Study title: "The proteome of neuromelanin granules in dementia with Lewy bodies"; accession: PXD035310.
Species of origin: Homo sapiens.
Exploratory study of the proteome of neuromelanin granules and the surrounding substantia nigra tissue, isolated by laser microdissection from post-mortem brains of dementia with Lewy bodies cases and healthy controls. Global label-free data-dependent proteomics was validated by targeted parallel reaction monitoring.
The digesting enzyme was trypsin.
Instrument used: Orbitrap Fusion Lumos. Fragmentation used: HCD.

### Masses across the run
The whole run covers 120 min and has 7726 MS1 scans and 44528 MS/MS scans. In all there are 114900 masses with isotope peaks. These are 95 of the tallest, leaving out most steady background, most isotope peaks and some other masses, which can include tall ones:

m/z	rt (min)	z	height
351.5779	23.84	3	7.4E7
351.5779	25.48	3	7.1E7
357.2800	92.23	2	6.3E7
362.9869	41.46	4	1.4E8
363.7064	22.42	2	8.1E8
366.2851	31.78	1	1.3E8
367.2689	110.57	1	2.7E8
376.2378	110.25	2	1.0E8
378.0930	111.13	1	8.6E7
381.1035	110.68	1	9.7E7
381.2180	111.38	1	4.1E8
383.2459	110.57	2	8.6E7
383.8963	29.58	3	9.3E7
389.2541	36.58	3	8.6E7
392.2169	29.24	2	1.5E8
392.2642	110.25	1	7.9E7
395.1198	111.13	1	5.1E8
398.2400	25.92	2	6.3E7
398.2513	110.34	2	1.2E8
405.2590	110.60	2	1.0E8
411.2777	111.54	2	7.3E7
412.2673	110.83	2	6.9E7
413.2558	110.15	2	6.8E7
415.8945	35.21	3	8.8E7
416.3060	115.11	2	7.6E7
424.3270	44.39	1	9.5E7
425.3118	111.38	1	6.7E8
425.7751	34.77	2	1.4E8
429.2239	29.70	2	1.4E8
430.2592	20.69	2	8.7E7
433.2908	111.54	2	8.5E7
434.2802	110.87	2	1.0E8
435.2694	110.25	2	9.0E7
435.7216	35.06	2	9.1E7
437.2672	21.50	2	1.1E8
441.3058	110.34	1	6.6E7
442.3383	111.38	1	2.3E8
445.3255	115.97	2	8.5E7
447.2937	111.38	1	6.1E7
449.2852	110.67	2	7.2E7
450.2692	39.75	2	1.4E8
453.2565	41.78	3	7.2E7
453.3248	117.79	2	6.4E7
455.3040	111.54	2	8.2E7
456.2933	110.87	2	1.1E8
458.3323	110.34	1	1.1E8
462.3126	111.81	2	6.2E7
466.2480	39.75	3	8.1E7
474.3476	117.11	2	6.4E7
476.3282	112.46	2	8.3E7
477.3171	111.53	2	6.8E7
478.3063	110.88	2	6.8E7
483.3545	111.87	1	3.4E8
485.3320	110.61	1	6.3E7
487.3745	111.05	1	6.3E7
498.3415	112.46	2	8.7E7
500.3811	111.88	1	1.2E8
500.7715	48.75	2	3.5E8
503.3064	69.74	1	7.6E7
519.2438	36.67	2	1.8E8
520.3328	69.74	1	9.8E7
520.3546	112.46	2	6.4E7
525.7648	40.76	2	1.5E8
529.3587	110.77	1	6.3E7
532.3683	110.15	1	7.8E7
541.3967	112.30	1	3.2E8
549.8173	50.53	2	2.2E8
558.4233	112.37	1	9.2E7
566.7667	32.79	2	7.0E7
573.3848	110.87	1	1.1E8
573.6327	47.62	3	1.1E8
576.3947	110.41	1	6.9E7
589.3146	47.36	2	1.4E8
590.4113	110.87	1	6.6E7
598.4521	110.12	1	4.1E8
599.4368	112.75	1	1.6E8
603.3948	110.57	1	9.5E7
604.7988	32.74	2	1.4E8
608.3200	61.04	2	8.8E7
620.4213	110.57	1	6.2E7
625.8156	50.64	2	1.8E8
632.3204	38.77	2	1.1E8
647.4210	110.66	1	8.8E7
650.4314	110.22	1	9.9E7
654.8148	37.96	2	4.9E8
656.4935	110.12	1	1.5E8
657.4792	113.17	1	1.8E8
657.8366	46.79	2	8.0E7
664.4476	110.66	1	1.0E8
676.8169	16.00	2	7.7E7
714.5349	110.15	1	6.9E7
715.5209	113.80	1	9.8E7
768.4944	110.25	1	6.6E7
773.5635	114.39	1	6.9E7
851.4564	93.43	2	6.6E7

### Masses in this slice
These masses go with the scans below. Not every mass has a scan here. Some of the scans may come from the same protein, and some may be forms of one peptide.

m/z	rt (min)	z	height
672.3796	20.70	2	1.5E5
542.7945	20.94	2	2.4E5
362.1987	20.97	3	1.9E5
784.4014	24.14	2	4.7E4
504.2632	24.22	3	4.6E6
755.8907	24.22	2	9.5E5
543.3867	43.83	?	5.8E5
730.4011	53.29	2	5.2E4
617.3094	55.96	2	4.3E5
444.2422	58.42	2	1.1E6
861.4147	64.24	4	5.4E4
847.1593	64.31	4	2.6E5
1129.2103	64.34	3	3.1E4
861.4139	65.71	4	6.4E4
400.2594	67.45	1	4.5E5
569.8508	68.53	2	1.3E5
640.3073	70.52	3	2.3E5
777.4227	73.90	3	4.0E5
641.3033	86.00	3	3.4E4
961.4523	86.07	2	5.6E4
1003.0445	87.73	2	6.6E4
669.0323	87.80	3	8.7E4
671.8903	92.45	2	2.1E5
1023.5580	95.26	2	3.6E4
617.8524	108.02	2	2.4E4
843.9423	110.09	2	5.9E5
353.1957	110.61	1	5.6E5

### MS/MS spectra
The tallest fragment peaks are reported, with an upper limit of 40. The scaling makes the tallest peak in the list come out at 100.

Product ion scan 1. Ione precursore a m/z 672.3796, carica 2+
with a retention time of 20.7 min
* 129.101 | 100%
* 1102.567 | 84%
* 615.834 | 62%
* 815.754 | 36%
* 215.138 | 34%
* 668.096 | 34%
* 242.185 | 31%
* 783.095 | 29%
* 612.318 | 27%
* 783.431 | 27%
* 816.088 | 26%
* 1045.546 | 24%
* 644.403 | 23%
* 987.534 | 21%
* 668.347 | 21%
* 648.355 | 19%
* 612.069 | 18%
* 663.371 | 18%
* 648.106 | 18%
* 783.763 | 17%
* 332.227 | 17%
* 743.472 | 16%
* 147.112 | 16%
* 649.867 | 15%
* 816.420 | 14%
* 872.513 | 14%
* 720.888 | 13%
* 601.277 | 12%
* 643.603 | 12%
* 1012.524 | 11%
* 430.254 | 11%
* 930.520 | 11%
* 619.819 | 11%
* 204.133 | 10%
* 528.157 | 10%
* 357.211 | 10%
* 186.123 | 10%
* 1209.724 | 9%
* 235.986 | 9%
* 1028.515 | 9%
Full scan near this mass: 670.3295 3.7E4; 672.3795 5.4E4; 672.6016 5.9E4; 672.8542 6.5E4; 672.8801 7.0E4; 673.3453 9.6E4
Leading candidate: LKDDEVAQLK(cam)K, 0.75
Ions assigned:
m/z 129.101: y1-H2O
m/z 147.112: y1
m/z 242.185: b2
m/z 332.227: y2
m/z 357.211: b3
m/z 601.277: b5
m/z 615.834: y10++
m/z 644.403: y5
m/z 663.371: precursor-H2O++
m/z 743.472: y6
m/z 872.513: y7
m/z 987.534: y8
m/z 1012.524: b9
m/z 1102.567: y9

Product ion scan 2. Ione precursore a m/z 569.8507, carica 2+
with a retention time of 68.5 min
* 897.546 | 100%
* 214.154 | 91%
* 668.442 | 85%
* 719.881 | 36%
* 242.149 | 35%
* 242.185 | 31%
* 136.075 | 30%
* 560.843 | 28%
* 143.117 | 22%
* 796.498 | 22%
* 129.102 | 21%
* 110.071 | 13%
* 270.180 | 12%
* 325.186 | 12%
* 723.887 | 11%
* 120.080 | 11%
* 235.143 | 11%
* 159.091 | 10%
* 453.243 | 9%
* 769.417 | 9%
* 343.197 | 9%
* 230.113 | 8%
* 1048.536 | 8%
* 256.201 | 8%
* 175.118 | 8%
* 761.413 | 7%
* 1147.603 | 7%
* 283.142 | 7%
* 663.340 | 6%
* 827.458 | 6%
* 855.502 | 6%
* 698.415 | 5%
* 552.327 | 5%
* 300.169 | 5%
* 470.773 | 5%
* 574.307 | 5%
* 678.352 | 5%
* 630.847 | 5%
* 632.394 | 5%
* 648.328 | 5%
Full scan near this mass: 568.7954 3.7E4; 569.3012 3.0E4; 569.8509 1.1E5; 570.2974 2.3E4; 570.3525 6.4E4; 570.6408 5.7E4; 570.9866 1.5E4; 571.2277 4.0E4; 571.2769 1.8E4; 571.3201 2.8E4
Leading candidate: (cam)-ALTQPLGLLR, 0.35
Ions assigned:
m/z 175.118: y1
m/z 214.154: a2
m/z 230.113: internal-TQ
m/z 242.149: b2
m/z 325.186: b3-H2O
m/z 343.197: b3
m/z 453.243: b4-H2O
m/z 560.843: precursor-H2O++
m/z 668.442: y6
m/z 796.498: y7
m/z 897.546: y8

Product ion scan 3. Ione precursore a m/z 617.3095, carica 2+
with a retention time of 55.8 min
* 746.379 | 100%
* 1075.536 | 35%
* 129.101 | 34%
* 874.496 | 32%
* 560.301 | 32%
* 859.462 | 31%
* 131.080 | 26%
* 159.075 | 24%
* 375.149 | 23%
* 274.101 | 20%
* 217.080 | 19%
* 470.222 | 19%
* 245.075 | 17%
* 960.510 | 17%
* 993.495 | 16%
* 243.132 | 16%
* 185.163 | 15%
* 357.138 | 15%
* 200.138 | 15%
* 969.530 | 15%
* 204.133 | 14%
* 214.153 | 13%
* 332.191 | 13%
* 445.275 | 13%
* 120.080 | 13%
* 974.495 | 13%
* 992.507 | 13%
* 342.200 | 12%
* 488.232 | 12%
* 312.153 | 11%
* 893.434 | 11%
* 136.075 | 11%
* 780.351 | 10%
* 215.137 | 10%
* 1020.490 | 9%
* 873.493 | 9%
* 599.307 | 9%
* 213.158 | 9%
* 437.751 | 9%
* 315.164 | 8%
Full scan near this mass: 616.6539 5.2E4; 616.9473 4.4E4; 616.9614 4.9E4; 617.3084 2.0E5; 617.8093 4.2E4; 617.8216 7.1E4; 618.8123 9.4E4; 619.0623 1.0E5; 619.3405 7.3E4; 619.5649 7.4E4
Leading candidate: no peptide assigned

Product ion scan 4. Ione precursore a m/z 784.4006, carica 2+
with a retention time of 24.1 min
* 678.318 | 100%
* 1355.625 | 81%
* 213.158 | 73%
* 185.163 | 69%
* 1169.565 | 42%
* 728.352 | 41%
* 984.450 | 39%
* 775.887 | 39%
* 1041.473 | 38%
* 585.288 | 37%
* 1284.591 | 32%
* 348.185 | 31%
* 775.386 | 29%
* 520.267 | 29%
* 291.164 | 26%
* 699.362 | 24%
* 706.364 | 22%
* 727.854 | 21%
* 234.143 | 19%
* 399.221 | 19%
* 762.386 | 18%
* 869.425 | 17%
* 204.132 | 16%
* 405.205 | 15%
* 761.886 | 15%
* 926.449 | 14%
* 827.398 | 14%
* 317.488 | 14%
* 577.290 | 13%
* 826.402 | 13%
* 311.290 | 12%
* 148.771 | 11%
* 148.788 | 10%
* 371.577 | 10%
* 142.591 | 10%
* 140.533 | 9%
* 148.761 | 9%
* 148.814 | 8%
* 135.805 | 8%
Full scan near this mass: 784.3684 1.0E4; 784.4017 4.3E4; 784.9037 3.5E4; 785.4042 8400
Leading candidate: IVADKD(cam)YSVTANSK, 0.40; IVADK(cam)DYSVTANSK, 0.35
Positional isomers that this scan does not fully resolve.
Ions assigned (top candidate):
m/z 185.163: a2
m/z 213.158: b2
m/z 234.143: y2
m/z 348.185: y3
m/z 399.221: b4
m/z 520.267: y5
m/z 585.288: y10++
m/z 678.318: y12++
m/z 699.362: b6
m/z 706.364: y7
m/z 727.854: y13++
m/z 775.386: precursor-H2O++
m/z 775.887: precursor-NH3++
m/z 869.425: y8
m/z 1041.473: y9
m/z 1169.565: y10
m/z 1284.591: y11
m/z 1355.625: y12

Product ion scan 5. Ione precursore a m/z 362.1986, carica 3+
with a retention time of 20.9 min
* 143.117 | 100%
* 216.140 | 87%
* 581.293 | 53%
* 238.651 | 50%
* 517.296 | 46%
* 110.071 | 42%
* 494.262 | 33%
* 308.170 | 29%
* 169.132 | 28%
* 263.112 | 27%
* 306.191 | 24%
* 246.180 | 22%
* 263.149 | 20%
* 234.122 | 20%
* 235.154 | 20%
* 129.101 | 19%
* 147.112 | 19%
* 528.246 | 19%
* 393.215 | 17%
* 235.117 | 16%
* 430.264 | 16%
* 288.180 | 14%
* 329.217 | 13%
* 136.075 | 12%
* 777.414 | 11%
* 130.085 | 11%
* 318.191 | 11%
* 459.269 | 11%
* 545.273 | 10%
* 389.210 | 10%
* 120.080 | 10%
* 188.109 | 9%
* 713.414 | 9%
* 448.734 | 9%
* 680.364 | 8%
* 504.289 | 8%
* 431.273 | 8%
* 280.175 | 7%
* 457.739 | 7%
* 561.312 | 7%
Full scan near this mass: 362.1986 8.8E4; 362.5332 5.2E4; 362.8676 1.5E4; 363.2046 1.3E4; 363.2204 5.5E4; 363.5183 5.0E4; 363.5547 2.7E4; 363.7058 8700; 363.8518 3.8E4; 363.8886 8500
Leading candidate: (cam)-IHPVSTM(ox)VK, 0.85
Ions assigned:
m/z 110.071: immonium H
m/z 129.101: y1-H2O
m/z 130.085: y1-NH3
m/z 143.117: a1
m/z 147.112: y1
m/z 235.117: internal-HP
m/z 246.180: y2
m/z 280.175: a2
m/z 308.170: b2
m/z 329.217: y3-CH4SO
m/z 389.210: y7++
m/z 393.215: y3
m/z 430.264: y4-CH4SO
m/z 448.734: y8-H2O++
m/z 457.739: y8++
m/z 494.262: y4
m/z 504.289: b4
m/z 517.296: y5-CH4SO
m/z 581.293: y5
m/z 680.364: y6
m/z 713.414: y7-CH4SO
m/z 777.414: y7

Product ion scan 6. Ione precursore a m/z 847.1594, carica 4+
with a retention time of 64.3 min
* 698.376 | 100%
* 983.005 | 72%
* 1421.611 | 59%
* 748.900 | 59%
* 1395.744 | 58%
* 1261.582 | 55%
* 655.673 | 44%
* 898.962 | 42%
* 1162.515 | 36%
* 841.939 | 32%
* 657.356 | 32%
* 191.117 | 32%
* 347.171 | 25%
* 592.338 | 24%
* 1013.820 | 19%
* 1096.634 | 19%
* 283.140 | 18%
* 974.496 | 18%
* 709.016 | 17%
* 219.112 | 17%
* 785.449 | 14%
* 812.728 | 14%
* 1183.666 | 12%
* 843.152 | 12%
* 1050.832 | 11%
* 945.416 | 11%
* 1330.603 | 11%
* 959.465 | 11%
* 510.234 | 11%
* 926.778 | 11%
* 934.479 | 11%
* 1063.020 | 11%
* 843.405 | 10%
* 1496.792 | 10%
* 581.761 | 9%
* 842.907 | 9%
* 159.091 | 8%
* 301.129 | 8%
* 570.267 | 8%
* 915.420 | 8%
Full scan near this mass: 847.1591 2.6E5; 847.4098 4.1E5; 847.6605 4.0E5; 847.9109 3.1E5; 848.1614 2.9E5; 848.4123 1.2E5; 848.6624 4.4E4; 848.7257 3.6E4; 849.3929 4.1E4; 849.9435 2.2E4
Leading candidate: AFQYVETHGEVC(cam)PANWTPDSPTIKPSPAASK, 0.99
Ions assigned:
m/z 159.091: immonium W
m/z 191.117: a2
m/z 219.112: b2
m/z 283.140: internal-PAN
m/z 301.129: internal-NW
m/z 347.171: b3
m/z 510.234: b4
m/z 570.267: internal-PANWT
m/z 581.761: b10++
m/z 592.338: y12++
m/z 655.673: y19+++
m/z 657.356: y7
m/z 698.376: y14++
m/z 709.016: y20+++
m/z 748.900: y15++
m/z 785.449: y8
m/z 841.939: y16++
m/z 842.907: precursor-NH3++++
m/z 843.152: precursor-NH3++++ iso1
m/z 843.405: precursor-NH3++++ iso2
m/z 898.962: y17++
m/z 934.479: y18++
m/z 945.416: b16++
m/z 959.465: y27+++
m/z 974.496: y19-NH3++
m/z 983.005: y19++
m/z 1013.820: y28+++
m/z 1063.020: y20++
m/z 1096.634: y11
m/z 1162.515: b10
m/z 1183.666: y12
m/z 1261.582: b11
m/z 1395.744: y14
m/z 1421.611: b12
m/z 1496.792: y15

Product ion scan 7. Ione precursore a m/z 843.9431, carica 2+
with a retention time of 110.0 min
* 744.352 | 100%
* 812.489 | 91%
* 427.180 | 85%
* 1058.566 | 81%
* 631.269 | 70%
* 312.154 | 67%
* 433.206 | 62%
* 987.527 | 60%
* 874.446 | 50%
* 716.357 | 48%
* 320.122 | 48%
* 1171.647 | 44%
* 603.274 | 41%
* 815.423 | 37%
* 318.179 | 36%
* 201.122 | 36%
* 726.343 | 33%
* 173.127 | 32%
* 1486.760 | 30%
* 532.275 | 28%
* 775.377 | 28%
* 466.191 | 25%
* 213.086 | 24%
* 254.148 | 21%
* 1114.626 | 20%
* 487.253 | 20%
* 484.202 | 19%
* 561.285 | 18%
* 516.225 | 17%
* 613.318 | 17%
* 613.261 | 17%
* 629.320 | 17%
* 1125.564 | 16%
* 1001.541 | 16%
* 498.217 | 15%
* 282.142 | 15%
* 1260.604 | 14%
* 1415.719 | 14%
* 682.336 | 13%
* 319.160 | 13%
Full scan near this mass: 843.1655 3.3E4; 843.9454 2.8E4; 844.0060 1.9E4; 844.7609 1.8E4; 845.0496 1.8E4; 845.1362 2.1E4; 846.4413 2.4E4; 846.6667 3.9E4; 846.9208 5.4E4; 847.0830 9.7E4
Leading candidate: SLADELALVDVLED(cam)K, 0.70
Ions assigned:
m/z 173.127: a2
m/z 201.122: b2
m/z 254.148: b3-H2O
m/z 319.160: y2
m/z 498.217: b5-H2O
m/z 516.225: b5
m/z 561.285: y4
m/z 682.336: b7-H2O
m/z 775.377: y6
m/z 874.446: y7
m/z 987.527: y8
m/z 1058.566: y9
m/z 1171.647: y10
m/z 1415.719: y12
m/z 1486.760: y13

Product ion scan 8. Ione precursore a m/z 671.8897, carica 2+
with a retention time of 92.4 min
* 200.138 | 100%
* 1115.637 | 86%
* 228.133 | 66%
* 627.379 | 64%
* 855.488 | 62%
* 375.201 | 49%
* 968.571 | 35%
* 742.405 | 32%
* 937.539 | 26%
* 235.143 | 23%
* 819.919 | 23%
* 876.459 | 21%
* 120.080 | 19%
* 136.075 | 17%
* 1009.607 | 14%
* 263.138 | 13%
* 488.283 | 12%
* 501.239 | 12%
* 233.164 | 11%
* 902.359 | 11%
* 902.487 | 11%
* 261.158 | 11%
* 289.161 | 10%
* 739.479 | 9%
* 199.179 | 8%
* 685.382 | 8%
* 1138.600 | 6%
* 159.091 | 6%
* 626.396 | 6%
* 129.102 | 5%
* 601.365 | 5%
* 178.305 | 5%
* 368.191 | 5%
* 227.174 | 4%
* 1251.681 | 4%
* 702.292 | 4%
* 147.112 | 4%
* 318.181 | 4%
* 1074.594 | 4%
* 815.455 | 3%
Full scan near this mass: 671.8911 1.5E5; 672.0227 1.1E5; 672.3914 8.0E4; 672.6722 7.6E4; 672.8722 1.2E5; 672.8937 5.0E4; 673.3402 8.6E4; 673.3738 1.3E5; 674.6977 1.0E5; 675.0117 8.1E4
Leading candidate: (cam)-GLFIIDPNGVIK, 0.70
Ions assigned:
m/z 120.080: immonium F
m/z 129.102: y1-H2O
m/z 147.112: y1
m/z 199.179: internal-II-CO
m/z 200.138: a2
m/z 227.174: internal-II
m/z 228.133: b2
m/z 233.164: internal-LF-CO
m/z 261.158: internal-LF
m/z 368.191: internal-PNGV
m/z 375.201: b3
m/z 488.283: b4
m/z 601.365: b5
m/z 627.379: y6
m/z 742.405: y7
m/z 855.488: y8
m/z 968.571: y9
m/z 1115.637: y10

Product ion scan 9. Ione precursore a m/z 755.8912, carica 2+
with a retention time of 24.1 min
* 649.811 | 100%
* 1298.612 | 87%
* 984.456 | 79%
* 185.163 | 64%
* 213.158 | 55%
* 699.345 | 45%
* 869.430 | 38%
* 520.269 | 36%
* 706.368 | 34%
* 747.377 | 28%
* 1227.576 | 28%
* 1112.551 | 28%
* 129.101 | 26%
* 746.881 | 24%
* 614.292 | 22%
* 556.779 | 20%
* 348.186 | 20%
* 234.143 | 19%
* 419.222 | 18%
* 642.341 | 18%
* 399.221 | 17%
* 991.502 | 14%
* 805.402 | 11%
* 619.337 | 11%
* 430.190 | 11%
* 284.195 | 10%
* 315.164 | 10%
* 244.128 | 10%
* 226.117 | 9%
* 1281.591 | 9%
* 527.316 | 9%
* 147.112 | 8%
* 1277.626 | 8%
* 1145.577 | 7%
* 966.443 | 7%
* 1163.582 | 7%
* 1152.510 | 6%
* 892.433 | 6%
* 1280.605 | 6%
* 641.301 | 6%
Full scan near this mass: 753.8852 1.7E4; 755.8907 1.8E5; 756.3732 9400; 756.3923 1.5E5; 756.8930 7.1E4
Leading candidate: IVADKDYSVTANSK, 0.99
Ions assigned:
m/z 129.101: y1-H2O
m/z 147.112: y1
m/z 185.163: a2
m/z 213.158: b2
m/z 234.143: y2
m/z 244.128: internal-DK
m/z 284.195: b3
m/z 315.164: internal-ADK
m/z 348.186: y3
m/z 399.221: b4
m/z 419.222: y4
m/z 430.190: internal-ADKD
m/z 520.269: y5
m/z 527.316: b5
m/z 556.779: y10++
m/z 614.292: y11++
m/z 619.337: y6
m/z 641.301: y12-NH3++
m/z 642.341: b6
m/z 649.811: y12++
m/z 699.345: y13++
m/z 706.368: y7
m/z 746.881: precursor-H2O++
m/z 747.377: precursor-NH3++
m/z 805.402: b7
m/z 869.430: y8
m/z 892.433: b8
m/z 966.443: y9-H2O
m/z 984.456: y9
m/z 991.502: b9
m/z 1112.551: y10
m/z 1145.577: b11-H2O
m/z 1163.582: b11
m/z 1227.576: y11
m/z 1277.626: b12
m/z 1280.605: y12-H2O
m/z 1281.591: y12-NH3
m/z 1298.612: y12

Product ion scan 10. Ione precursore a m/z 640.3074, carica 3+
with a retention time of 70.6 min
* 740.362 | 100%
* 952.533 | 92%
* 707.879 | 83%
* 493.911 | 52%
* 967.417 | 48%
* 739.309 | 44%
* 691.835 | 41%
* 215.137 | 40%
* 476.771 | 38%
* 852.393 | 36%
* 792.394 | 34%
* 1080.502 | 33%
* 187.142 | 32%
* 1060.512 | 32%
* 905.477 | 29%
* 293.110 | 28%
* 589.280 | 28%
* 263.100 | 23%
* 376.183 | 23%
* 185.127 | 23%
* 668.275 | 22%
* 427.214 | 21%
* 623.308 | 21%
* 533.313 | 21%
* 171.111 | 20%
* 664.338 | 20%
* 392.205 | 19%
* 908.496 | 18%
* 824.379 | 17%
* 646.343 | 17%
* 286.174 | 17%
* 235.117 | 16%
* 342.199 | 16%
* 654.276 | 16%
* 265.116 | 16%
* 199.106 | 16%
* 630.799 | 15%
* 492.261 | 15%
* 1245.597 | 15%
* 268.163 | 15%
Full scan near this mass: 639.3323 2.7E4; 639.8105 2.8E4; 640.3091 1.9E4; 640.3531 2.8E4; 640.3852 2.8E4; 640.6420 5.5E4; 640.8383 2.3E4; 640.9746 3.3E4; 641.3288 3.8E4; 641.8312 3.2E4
Leading candidate: no reliable match

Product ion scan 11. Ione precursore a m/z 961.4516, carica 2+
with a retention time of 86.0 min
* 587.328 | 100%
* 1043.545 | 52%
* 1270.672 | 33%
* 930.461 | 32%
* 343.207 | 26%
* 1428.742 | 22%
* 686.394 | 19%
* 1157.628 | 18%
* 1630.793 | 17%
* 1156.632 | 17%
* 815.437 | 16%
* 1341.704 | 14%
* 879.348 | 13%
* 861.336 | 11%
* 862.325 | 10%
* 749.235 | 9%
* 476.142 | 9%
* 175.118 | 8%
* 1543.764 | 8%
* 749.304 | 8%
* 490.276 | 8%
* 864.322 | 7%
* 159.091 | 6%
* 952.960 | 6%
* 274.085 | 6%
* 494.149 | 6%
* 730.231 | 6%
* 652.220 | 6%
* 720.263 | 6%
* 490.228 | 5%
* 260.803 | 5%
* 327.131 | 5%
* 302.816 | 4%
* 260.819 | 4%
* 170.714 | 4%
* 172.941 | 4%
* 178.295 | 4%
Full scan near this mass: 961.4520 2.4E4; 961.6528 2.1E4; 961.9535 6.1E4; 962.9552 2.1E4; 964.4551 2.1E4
Leading candidate: GSM(ox)SDSANILDEVPFPAR, 0.99
Ions assigned:
m/z 175.118: y1
m/z 274.085: b3-H2O
m/z 343.207: y3
m/z 476.142: b5-H2O
m/z 490.276: y4
m/z 494.149: b5
m/z 587.328: y5
m/z 652.220: b7
m/z 686.394: y6
m/z 749.235: b8-NH3
m/z 815.437: y7
m/z 861.336: b9-H2O
m/z 862.325: b9-NH3
m/z 879.348: b9
m/z 930.461: y8
m/z 1043.545: y9
m/z 1156.632: y10
m/z 1157.628: y10 iso1
m/z 1270.672: y11
m/z 1341.704: y12
m/z 1428.742: y13
m/z 1543.764: y14
m/z 1630.793: y15

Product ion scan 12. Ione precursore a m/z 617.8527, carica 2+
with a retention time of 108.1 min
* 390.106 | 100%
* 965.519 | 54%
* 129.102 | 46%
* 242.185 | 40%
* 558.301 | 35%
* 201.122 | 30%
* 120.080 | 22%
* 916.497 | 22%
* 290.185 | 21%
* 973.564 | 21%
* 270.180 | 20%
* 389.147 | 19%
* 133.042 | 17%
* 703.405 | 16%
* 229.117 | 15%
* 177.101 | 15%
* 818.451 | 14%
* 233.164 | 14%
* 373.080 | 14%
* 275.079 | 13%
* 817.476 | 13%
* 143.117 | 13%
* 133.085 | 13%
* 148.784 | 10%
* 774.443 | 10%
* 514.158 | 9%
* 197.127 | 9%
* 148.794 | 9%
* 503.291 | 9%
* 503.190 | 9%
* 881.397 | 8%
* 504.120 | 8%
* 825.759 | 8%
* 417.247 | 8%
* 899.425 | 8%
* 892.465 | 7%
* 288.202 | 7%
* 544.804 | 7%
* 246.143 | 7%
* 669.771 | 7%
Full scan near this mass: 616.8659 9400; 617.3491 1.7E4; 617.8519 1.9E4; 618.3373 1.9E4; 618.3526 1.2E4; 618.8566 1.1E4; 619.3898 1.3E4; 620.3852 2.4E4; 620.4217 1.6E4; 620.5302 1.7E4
Leading candidate: (cam)-VIFFLPWQK, 0.55
Ions assigned:
m/z 120.080: immonium F
m/z 129.102: a1
m/z 242.185: a2
m/z 270.180: b2
m/z 417.247: b3
m/z 558.301: y4
m/z 774.443: b6
m/z 818.451: y6
m/z 965.519: y7

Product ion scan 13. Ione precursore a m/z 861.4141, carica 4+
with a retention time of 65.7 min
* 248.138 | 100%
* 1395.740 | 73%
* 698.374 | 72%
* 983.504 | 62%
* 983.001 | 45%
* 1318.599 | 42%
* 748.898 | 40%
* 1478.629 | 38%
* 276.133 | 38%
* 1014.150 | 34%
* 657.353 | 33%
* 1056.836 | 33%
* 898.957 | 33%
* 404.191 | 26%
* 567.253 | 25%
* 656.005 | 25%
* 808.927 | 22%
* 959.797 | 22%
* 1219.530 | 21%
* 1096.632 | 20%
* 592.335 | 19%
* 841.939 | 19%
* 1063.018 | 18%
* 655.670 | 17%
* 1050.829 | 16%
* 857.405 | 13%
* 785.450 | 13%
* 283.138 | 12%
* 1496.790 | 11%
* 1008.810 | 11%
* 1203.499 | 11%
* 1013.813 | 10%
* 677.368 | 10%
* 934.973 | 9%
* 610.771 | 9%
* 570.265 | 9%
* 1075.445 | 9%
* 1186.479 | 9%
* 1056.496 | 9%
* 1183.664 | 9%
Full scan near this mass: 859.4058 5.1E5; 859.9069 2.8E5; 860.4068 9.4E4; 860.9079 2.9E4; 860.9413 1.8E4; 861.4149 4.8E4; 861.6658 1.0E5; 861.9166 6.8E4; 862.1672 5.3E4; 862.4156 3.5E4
Leading candidate: (cam)-AFQYVETHGEVC(cam)PANWTPDSPTIKPSPAASK, 0.25
Ions assigned:
m/z 248.138: a2
m/z 276.133: b2
m/z 283.138: internal-PAN
m/z 404.191: b3
m/z 567.253: b4
m/z 570.265: internal-PANWT
m/z 592.335: y12++
m/z 655.670: y19+++
m/z 656.005: y19+++ iso1
m/z 657.353: y7
m/z 698.374: y14++
m/z 748.898: y15++
m/z 785.450: y8
m/z 841.939: y16++
m/z 898.957: y17++
m/z 983.001: y19++
m/z 983.504: y19++ iso1
m/z 1013.813: y28+++
m/z 1014.150: y28+++ iso1
m/z 1056.496: y29+++
m/z 1063.018: y20++
m/z 1096.632: y11
m/z 1183.664: y12
m/z 1219.530: b10
m/z 1318.599: b11
m/z 1395.740: y14
m/z 1478.629: b12
m/z 1496.790: y15

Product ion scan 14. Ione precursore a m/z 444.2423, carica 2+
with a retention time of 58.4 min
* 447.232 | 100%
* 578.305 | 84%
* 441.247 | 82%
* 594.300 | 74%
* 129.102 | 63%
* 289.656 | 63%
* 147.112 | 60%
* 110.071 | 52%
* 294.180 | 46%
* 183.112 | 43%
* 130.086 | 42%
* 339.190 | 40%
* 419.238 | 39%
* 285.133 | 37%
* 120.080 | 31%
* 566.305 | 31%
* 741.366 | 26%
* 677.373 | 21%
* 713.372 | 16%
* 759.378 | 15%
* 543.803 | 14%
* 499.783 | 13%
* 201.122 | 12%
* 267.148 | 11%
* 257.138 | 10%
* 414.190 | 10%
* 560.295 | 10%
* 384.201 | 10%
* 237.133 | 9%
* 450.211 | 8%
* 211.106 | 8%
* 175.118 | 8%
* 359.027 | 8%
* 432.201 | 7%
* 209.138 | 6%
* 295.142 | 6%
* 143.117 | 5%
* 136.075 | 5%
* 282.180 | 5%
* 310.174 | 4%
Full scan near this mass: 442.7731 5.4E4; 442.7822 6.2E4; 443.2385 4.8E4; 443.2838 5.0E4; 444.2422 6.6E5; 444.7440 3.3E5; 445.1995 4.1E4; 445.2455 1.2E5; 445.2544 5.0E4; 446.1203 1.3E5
Leading candidate: KGNFFFK, 0.98
Ions assigned:
m/z 120.080: immonium F
m/z 129.102: y1-H2O
m/z 130.086: y1-NH3
m/z 147.112: y1
m/z 267.148: internal-FF-CO
m/z 294.180: y2
m/z 295.142: internal-FF
m/z 419.238: a4
m/z 441.247: y3
m/z 447.232: b4
m/z 566.305: a5
m/z 594.300: b5
m/z 713.372: a6
m/z 741.366: b6
m/z 759.378: y6

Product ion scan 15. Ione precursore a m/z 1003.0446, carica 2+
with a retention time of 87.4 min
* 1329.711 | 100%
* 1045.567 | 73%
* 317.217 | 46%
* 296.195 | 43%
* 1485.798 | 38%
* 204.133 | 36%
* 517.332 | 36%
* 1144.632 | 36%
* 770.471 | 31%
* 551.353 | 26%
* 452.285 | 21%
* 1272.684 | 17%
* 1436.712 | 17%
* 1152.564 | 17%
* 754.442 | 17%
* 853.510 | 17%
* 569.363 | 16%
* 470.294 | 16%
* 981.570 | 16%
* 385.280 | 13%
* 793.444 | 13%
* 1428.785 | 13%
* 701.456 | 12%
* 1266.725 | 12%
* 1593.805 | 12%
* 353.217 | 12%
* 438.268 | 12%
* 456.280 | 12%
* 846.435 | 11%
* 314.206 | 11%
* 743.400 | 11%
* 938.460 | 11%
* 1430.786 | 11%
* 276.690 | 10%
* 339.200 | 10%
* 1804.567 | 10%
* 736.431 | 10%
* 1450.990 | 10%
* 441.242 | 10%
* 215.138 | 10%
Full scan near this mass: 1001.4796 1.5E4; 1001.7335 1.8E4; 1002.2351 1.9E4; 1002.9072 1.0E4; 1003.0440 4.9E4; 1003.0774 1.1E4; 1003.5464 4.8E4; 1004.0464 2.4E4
Leading candidate: ITVVGVGQVGM(diox)AC(cam)AISILGK, 0.90
Ions assigned:
m/z 204.133: y2
m/z 215.138: b2
m/z 296.195: b3-H2O
m/z 314.206: b3
m/z 317.217: y3
m/z 452.285: b5-H2O
m/z 470.294: b5
m/z 517.332: y5
m/z 551.353: b6-H2O
m/z 569.363: b6
m/z 701.456: y7
m/z 736.431: b8-H2O
m/z 754.442: b8
m/z 846.435: y17++
m/z 853.510: b9
m/z 1152.564: y11
m/z 1436.712: y14

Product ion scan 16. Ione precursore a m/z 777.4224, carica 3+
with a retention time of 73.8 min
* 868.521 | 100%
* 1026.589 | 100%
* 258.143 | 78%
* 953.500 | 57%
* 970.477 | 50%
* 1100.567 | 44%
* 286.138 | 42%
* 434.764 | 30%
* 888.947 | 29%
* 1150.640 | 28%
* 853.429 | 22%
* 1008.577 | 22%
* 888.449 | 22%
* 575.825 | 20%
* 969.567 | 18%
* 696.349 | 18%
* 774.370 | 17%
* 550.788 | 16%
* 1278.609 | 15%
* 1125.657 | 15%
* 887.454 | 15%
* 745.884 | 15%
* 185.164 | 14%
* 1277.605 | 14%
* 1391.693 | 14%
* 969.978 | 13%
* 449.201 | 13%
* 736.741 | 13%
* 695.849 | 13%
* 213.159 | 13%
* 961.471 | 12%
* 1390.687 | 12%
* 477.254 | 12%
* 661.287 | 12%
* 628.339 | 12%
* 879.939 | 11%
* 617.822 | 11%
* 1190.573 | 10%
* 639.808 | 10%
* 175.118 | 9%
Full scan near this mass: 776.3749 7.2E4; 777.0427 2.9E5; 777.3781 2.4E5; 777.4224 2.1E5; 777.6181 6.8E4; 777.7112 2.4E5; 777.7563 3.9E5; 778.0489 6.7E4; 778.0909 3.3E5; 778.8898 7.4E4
Leading candidate: (cam)-AVIGMTAGATGAFVGTPAEVALIR, 0.30; AVIGM(cam)TAGATGAFVGTPAEVALIR, 0.05
Positional isomers that this scan does not fully resolve.
Ions assigned (top candidate):
m/z 175.118: y1
m/z 258.143: internal-VGT
m/z 434.764: y8++
m/z 868.521: y8
m/z 969.567: y9
m/z 1008.577: y10-H2O
m/z 1026.589: y10
m/z 1125.657: y11

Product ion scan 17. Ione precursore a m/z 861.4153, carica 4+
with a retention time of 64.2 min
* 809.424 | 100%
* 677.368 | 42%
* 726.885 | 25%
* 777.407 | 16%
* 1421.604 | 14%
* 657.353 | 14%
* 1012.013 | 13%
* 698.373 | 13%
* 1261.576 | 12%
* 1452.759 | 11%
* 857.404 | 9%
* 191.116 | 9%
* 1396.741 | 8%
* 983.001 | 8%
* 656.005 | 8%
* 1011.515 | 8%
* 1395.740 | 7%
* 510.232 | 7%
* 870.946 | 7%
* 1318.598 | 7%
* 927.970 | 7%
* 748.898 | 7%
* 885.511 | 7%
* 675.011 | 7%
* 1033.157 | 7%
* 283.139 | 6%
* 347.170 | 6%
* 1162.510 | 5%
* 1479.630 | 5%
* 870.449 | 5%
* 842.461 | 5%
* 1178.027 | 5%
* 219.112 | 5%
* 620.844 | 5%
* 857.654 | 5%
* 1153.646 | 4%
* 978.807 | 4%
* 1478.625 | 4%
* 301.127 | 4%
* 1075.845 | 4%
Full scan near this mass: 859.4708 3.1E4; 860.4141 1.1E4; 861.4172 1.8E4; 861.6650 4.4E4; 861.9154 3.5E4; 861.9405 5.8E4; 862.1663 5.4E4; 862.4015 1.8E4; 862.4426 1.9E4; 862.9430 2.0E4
Leading candidate: AFQYVETHGEVC(cam)PANWTPDSPTIK(cam)PSPAASK, 0.40
Ions assigned:
m/z 191.116: a2
m/z 219.112: b2
m/z 283.139: internal-PAN
m/z 347.170: b3
m/z 510.232: b4
m/z 620.844: y12++
m/z 657.353: y7
m/z 726.885: y14++
m/z 777.407: y15++
m/z 842.461: y8
m/z 870.449: y16++
m/z 870.946: y16++ iso1
m/z 1011.515: y19++
m/z 1012.013: y19++ iso1
m/z 1153.646: y11
m/z 1162.510: b10
m/z 1261.576: b11
m/z 1421.604: b12
m/z 1452.759: y14

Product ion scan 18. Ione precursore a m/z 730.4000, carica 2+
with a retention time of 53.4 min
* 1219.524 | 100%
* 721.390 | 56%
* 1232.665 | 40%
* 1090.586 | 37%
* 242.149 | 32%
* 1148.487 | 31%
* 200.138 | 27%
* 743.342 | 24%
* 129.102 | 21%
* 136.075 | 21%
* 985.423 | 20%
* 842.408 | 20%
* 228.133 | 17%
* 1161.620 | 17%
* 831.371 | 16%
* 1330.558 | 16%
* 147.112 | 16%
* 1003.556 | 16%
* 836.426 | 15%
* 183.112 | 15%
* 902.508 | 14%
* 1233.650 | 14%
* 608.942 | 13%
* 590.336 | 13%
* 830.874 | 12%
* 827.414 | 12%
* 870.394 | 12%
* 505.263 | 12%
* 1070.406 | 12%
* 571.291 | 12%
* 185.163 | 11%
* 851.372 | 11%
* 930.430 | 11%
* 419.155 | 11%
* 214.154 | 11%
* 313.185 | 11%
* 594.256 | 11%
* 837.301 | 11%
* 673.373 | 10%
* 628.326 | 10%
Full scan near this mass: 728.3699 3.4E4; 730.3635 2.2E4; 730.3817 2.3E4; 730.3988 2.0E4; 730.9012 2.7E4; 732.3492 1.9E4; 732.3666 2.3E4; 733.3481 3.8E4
Leading candidate: QVAASTAQLLVAC(cam)K, 0.99
Ions assigned:
m/z 129.102: y1-H2O
m/z 147.112: y1
m/z 200.138: a2
m/z 228.133: b2
m/z 242.149: internal-VAA
m/z 313.185: internal-AQL
m/z 721.390: precursor-H2O++
m/z 902.508: y8
m/z 1003.556: y9
m/z 1090.586: y10
m/z 1161.620: y11
m/z 1232.665: y12

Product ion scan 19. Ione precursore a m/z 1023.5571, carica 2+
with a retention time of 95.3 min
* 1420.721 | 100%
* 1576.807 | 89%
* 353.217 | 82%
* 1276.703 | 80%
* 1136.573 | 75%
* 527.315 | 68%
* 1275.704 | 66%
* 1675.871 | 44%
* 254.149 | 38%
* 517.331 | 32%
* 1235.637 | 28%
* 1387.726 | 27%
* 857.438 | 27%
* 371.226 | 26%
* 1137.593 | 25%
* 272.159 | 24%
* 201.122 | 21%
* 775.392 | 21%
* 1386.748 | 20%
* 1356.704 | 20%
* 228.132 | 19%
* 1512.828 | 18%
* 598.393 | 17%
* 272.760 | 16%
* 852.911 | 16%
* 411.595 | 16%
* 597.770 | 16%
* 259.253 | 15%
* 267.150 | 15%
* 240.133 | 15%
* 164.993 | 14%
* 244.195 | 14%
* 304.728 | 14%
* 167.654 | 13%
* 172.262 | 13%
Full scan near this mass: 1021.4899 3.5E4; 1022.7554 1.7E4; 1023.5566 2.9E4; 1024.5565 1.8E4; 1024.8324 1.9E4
Leading candidate: (cam)-ITVVGVGQVGM(ox)AC(cam)AISILGK, 0.35
Ions assigned:
m/z 201.122: internal-TV
m/z 228.132: internal-QV
m/z 254.149: b2-H2O
m/z 272.159: b2
m/z 353.217: b3-H2O
m/z 371.226: b3
m/z 517.331: y5
m/z 527.315: b5
m/z 1136.573: y11
m/z 1235.637: y12
m/z 1420.721: y14
m/z 1576.807: y16
m/z 1675.871: y17

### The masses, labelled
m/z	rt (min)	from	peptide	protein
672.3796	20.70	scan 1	LKDDEVAQLK(cam)K (uncertain)	LDHB, if the peptide is right
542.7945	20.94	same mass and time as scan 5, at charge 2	(cam)-IHPVSTM(ox)VK	LDHB
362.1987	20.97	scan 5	(cam)-IHPVSTM(ox)VK	LDHB
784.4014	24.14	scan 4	IVADKD(cam)YSVTANSK (only a guess)	LDHB, if the peptide is right
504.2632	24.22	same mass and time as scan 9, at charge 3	IVADKDYSVTANSK	LDHB
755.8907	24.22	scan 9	IVADKDYSVTANSK	LDHB
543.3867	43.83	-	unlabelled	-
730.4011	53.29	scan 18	QVAASTAQLLVAC(cam)K	TLN1 (or a close relative)
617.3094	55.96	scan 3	unlabelled	-
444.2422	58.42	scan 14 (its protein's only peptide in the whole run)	KGNFFFK	SGO2 (rests on one peptide)
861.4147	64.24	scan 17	AFQYVETHGEVC(cam)PANWTPDSPTIK(cam)PSPAASK (only a guess)	PRDX3, if the peptide is right
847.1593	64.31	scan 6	AFQYVETHGEVC(cam)PANWTPDSPTIKPSPAASK	PRDX3
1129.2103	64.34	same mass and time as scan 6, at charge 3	AFQYVETHGEVC(cam)PANWTPDSPTIKPSPAASK	PRDX3
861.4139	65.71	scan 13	(cam)-AFQYVETHGEVC(cam)PANWTPDSPTIKPSPAASK (only a guess)	PRDX3, if the peptide is right
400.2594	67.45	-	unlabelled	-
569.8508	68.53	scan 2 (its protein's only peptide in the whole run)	(cam)-ALTQPLGLLR (only a guess)	MYADM, if the peptide is right (rests on one peptide)
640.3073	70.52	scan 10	unlabelled	-
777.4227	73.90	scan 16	(cam)-AVIGMTAGATGAFVGTPAEVALIR (only a guess)	SLC25A11, if the peptide is right
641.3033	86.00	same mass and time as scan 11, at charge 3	GSM(ox)SDSANILDEVPFPAR	MLC1
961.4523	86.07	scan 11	GSM(ox)SDSANILDEVPFPAR	MLC1
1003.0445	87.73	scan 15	ITVVGVGQVGM(diox)AC(cam)AISILGK	LDHB
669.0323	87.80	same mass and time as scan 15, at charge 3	ITVVGVGQVGM(diox)AC(cam)AISILGK	LDHB
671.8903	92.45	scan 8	(cam)-GLFIIDPNGVIK (uncertain)	PRDX3, if the peptide is right
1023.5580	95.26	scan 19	(cam)-ITVVGVGQVGM(ox)AC(cam)AISILGK (only a guess)	LDHB, if the peptide is right
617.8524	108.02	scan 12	(cam)-VIFFLPWQK (uncertain)	GPD2, if the peptide is right
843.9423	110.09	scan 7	SLADELALVDVLED(cam)K (uncertain)	LDHB, if the peptide is right
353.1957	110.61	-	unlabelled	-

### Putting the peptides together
- Scans 5, 9 and 15: 3 peptides of L-lactate dehydrogenase B chain (LDHB, P07195). These scans cover residues 24-43, 78-91 and 271-279 of its 334 residues. Scans 1, 4, 7 and 19 may belong here too.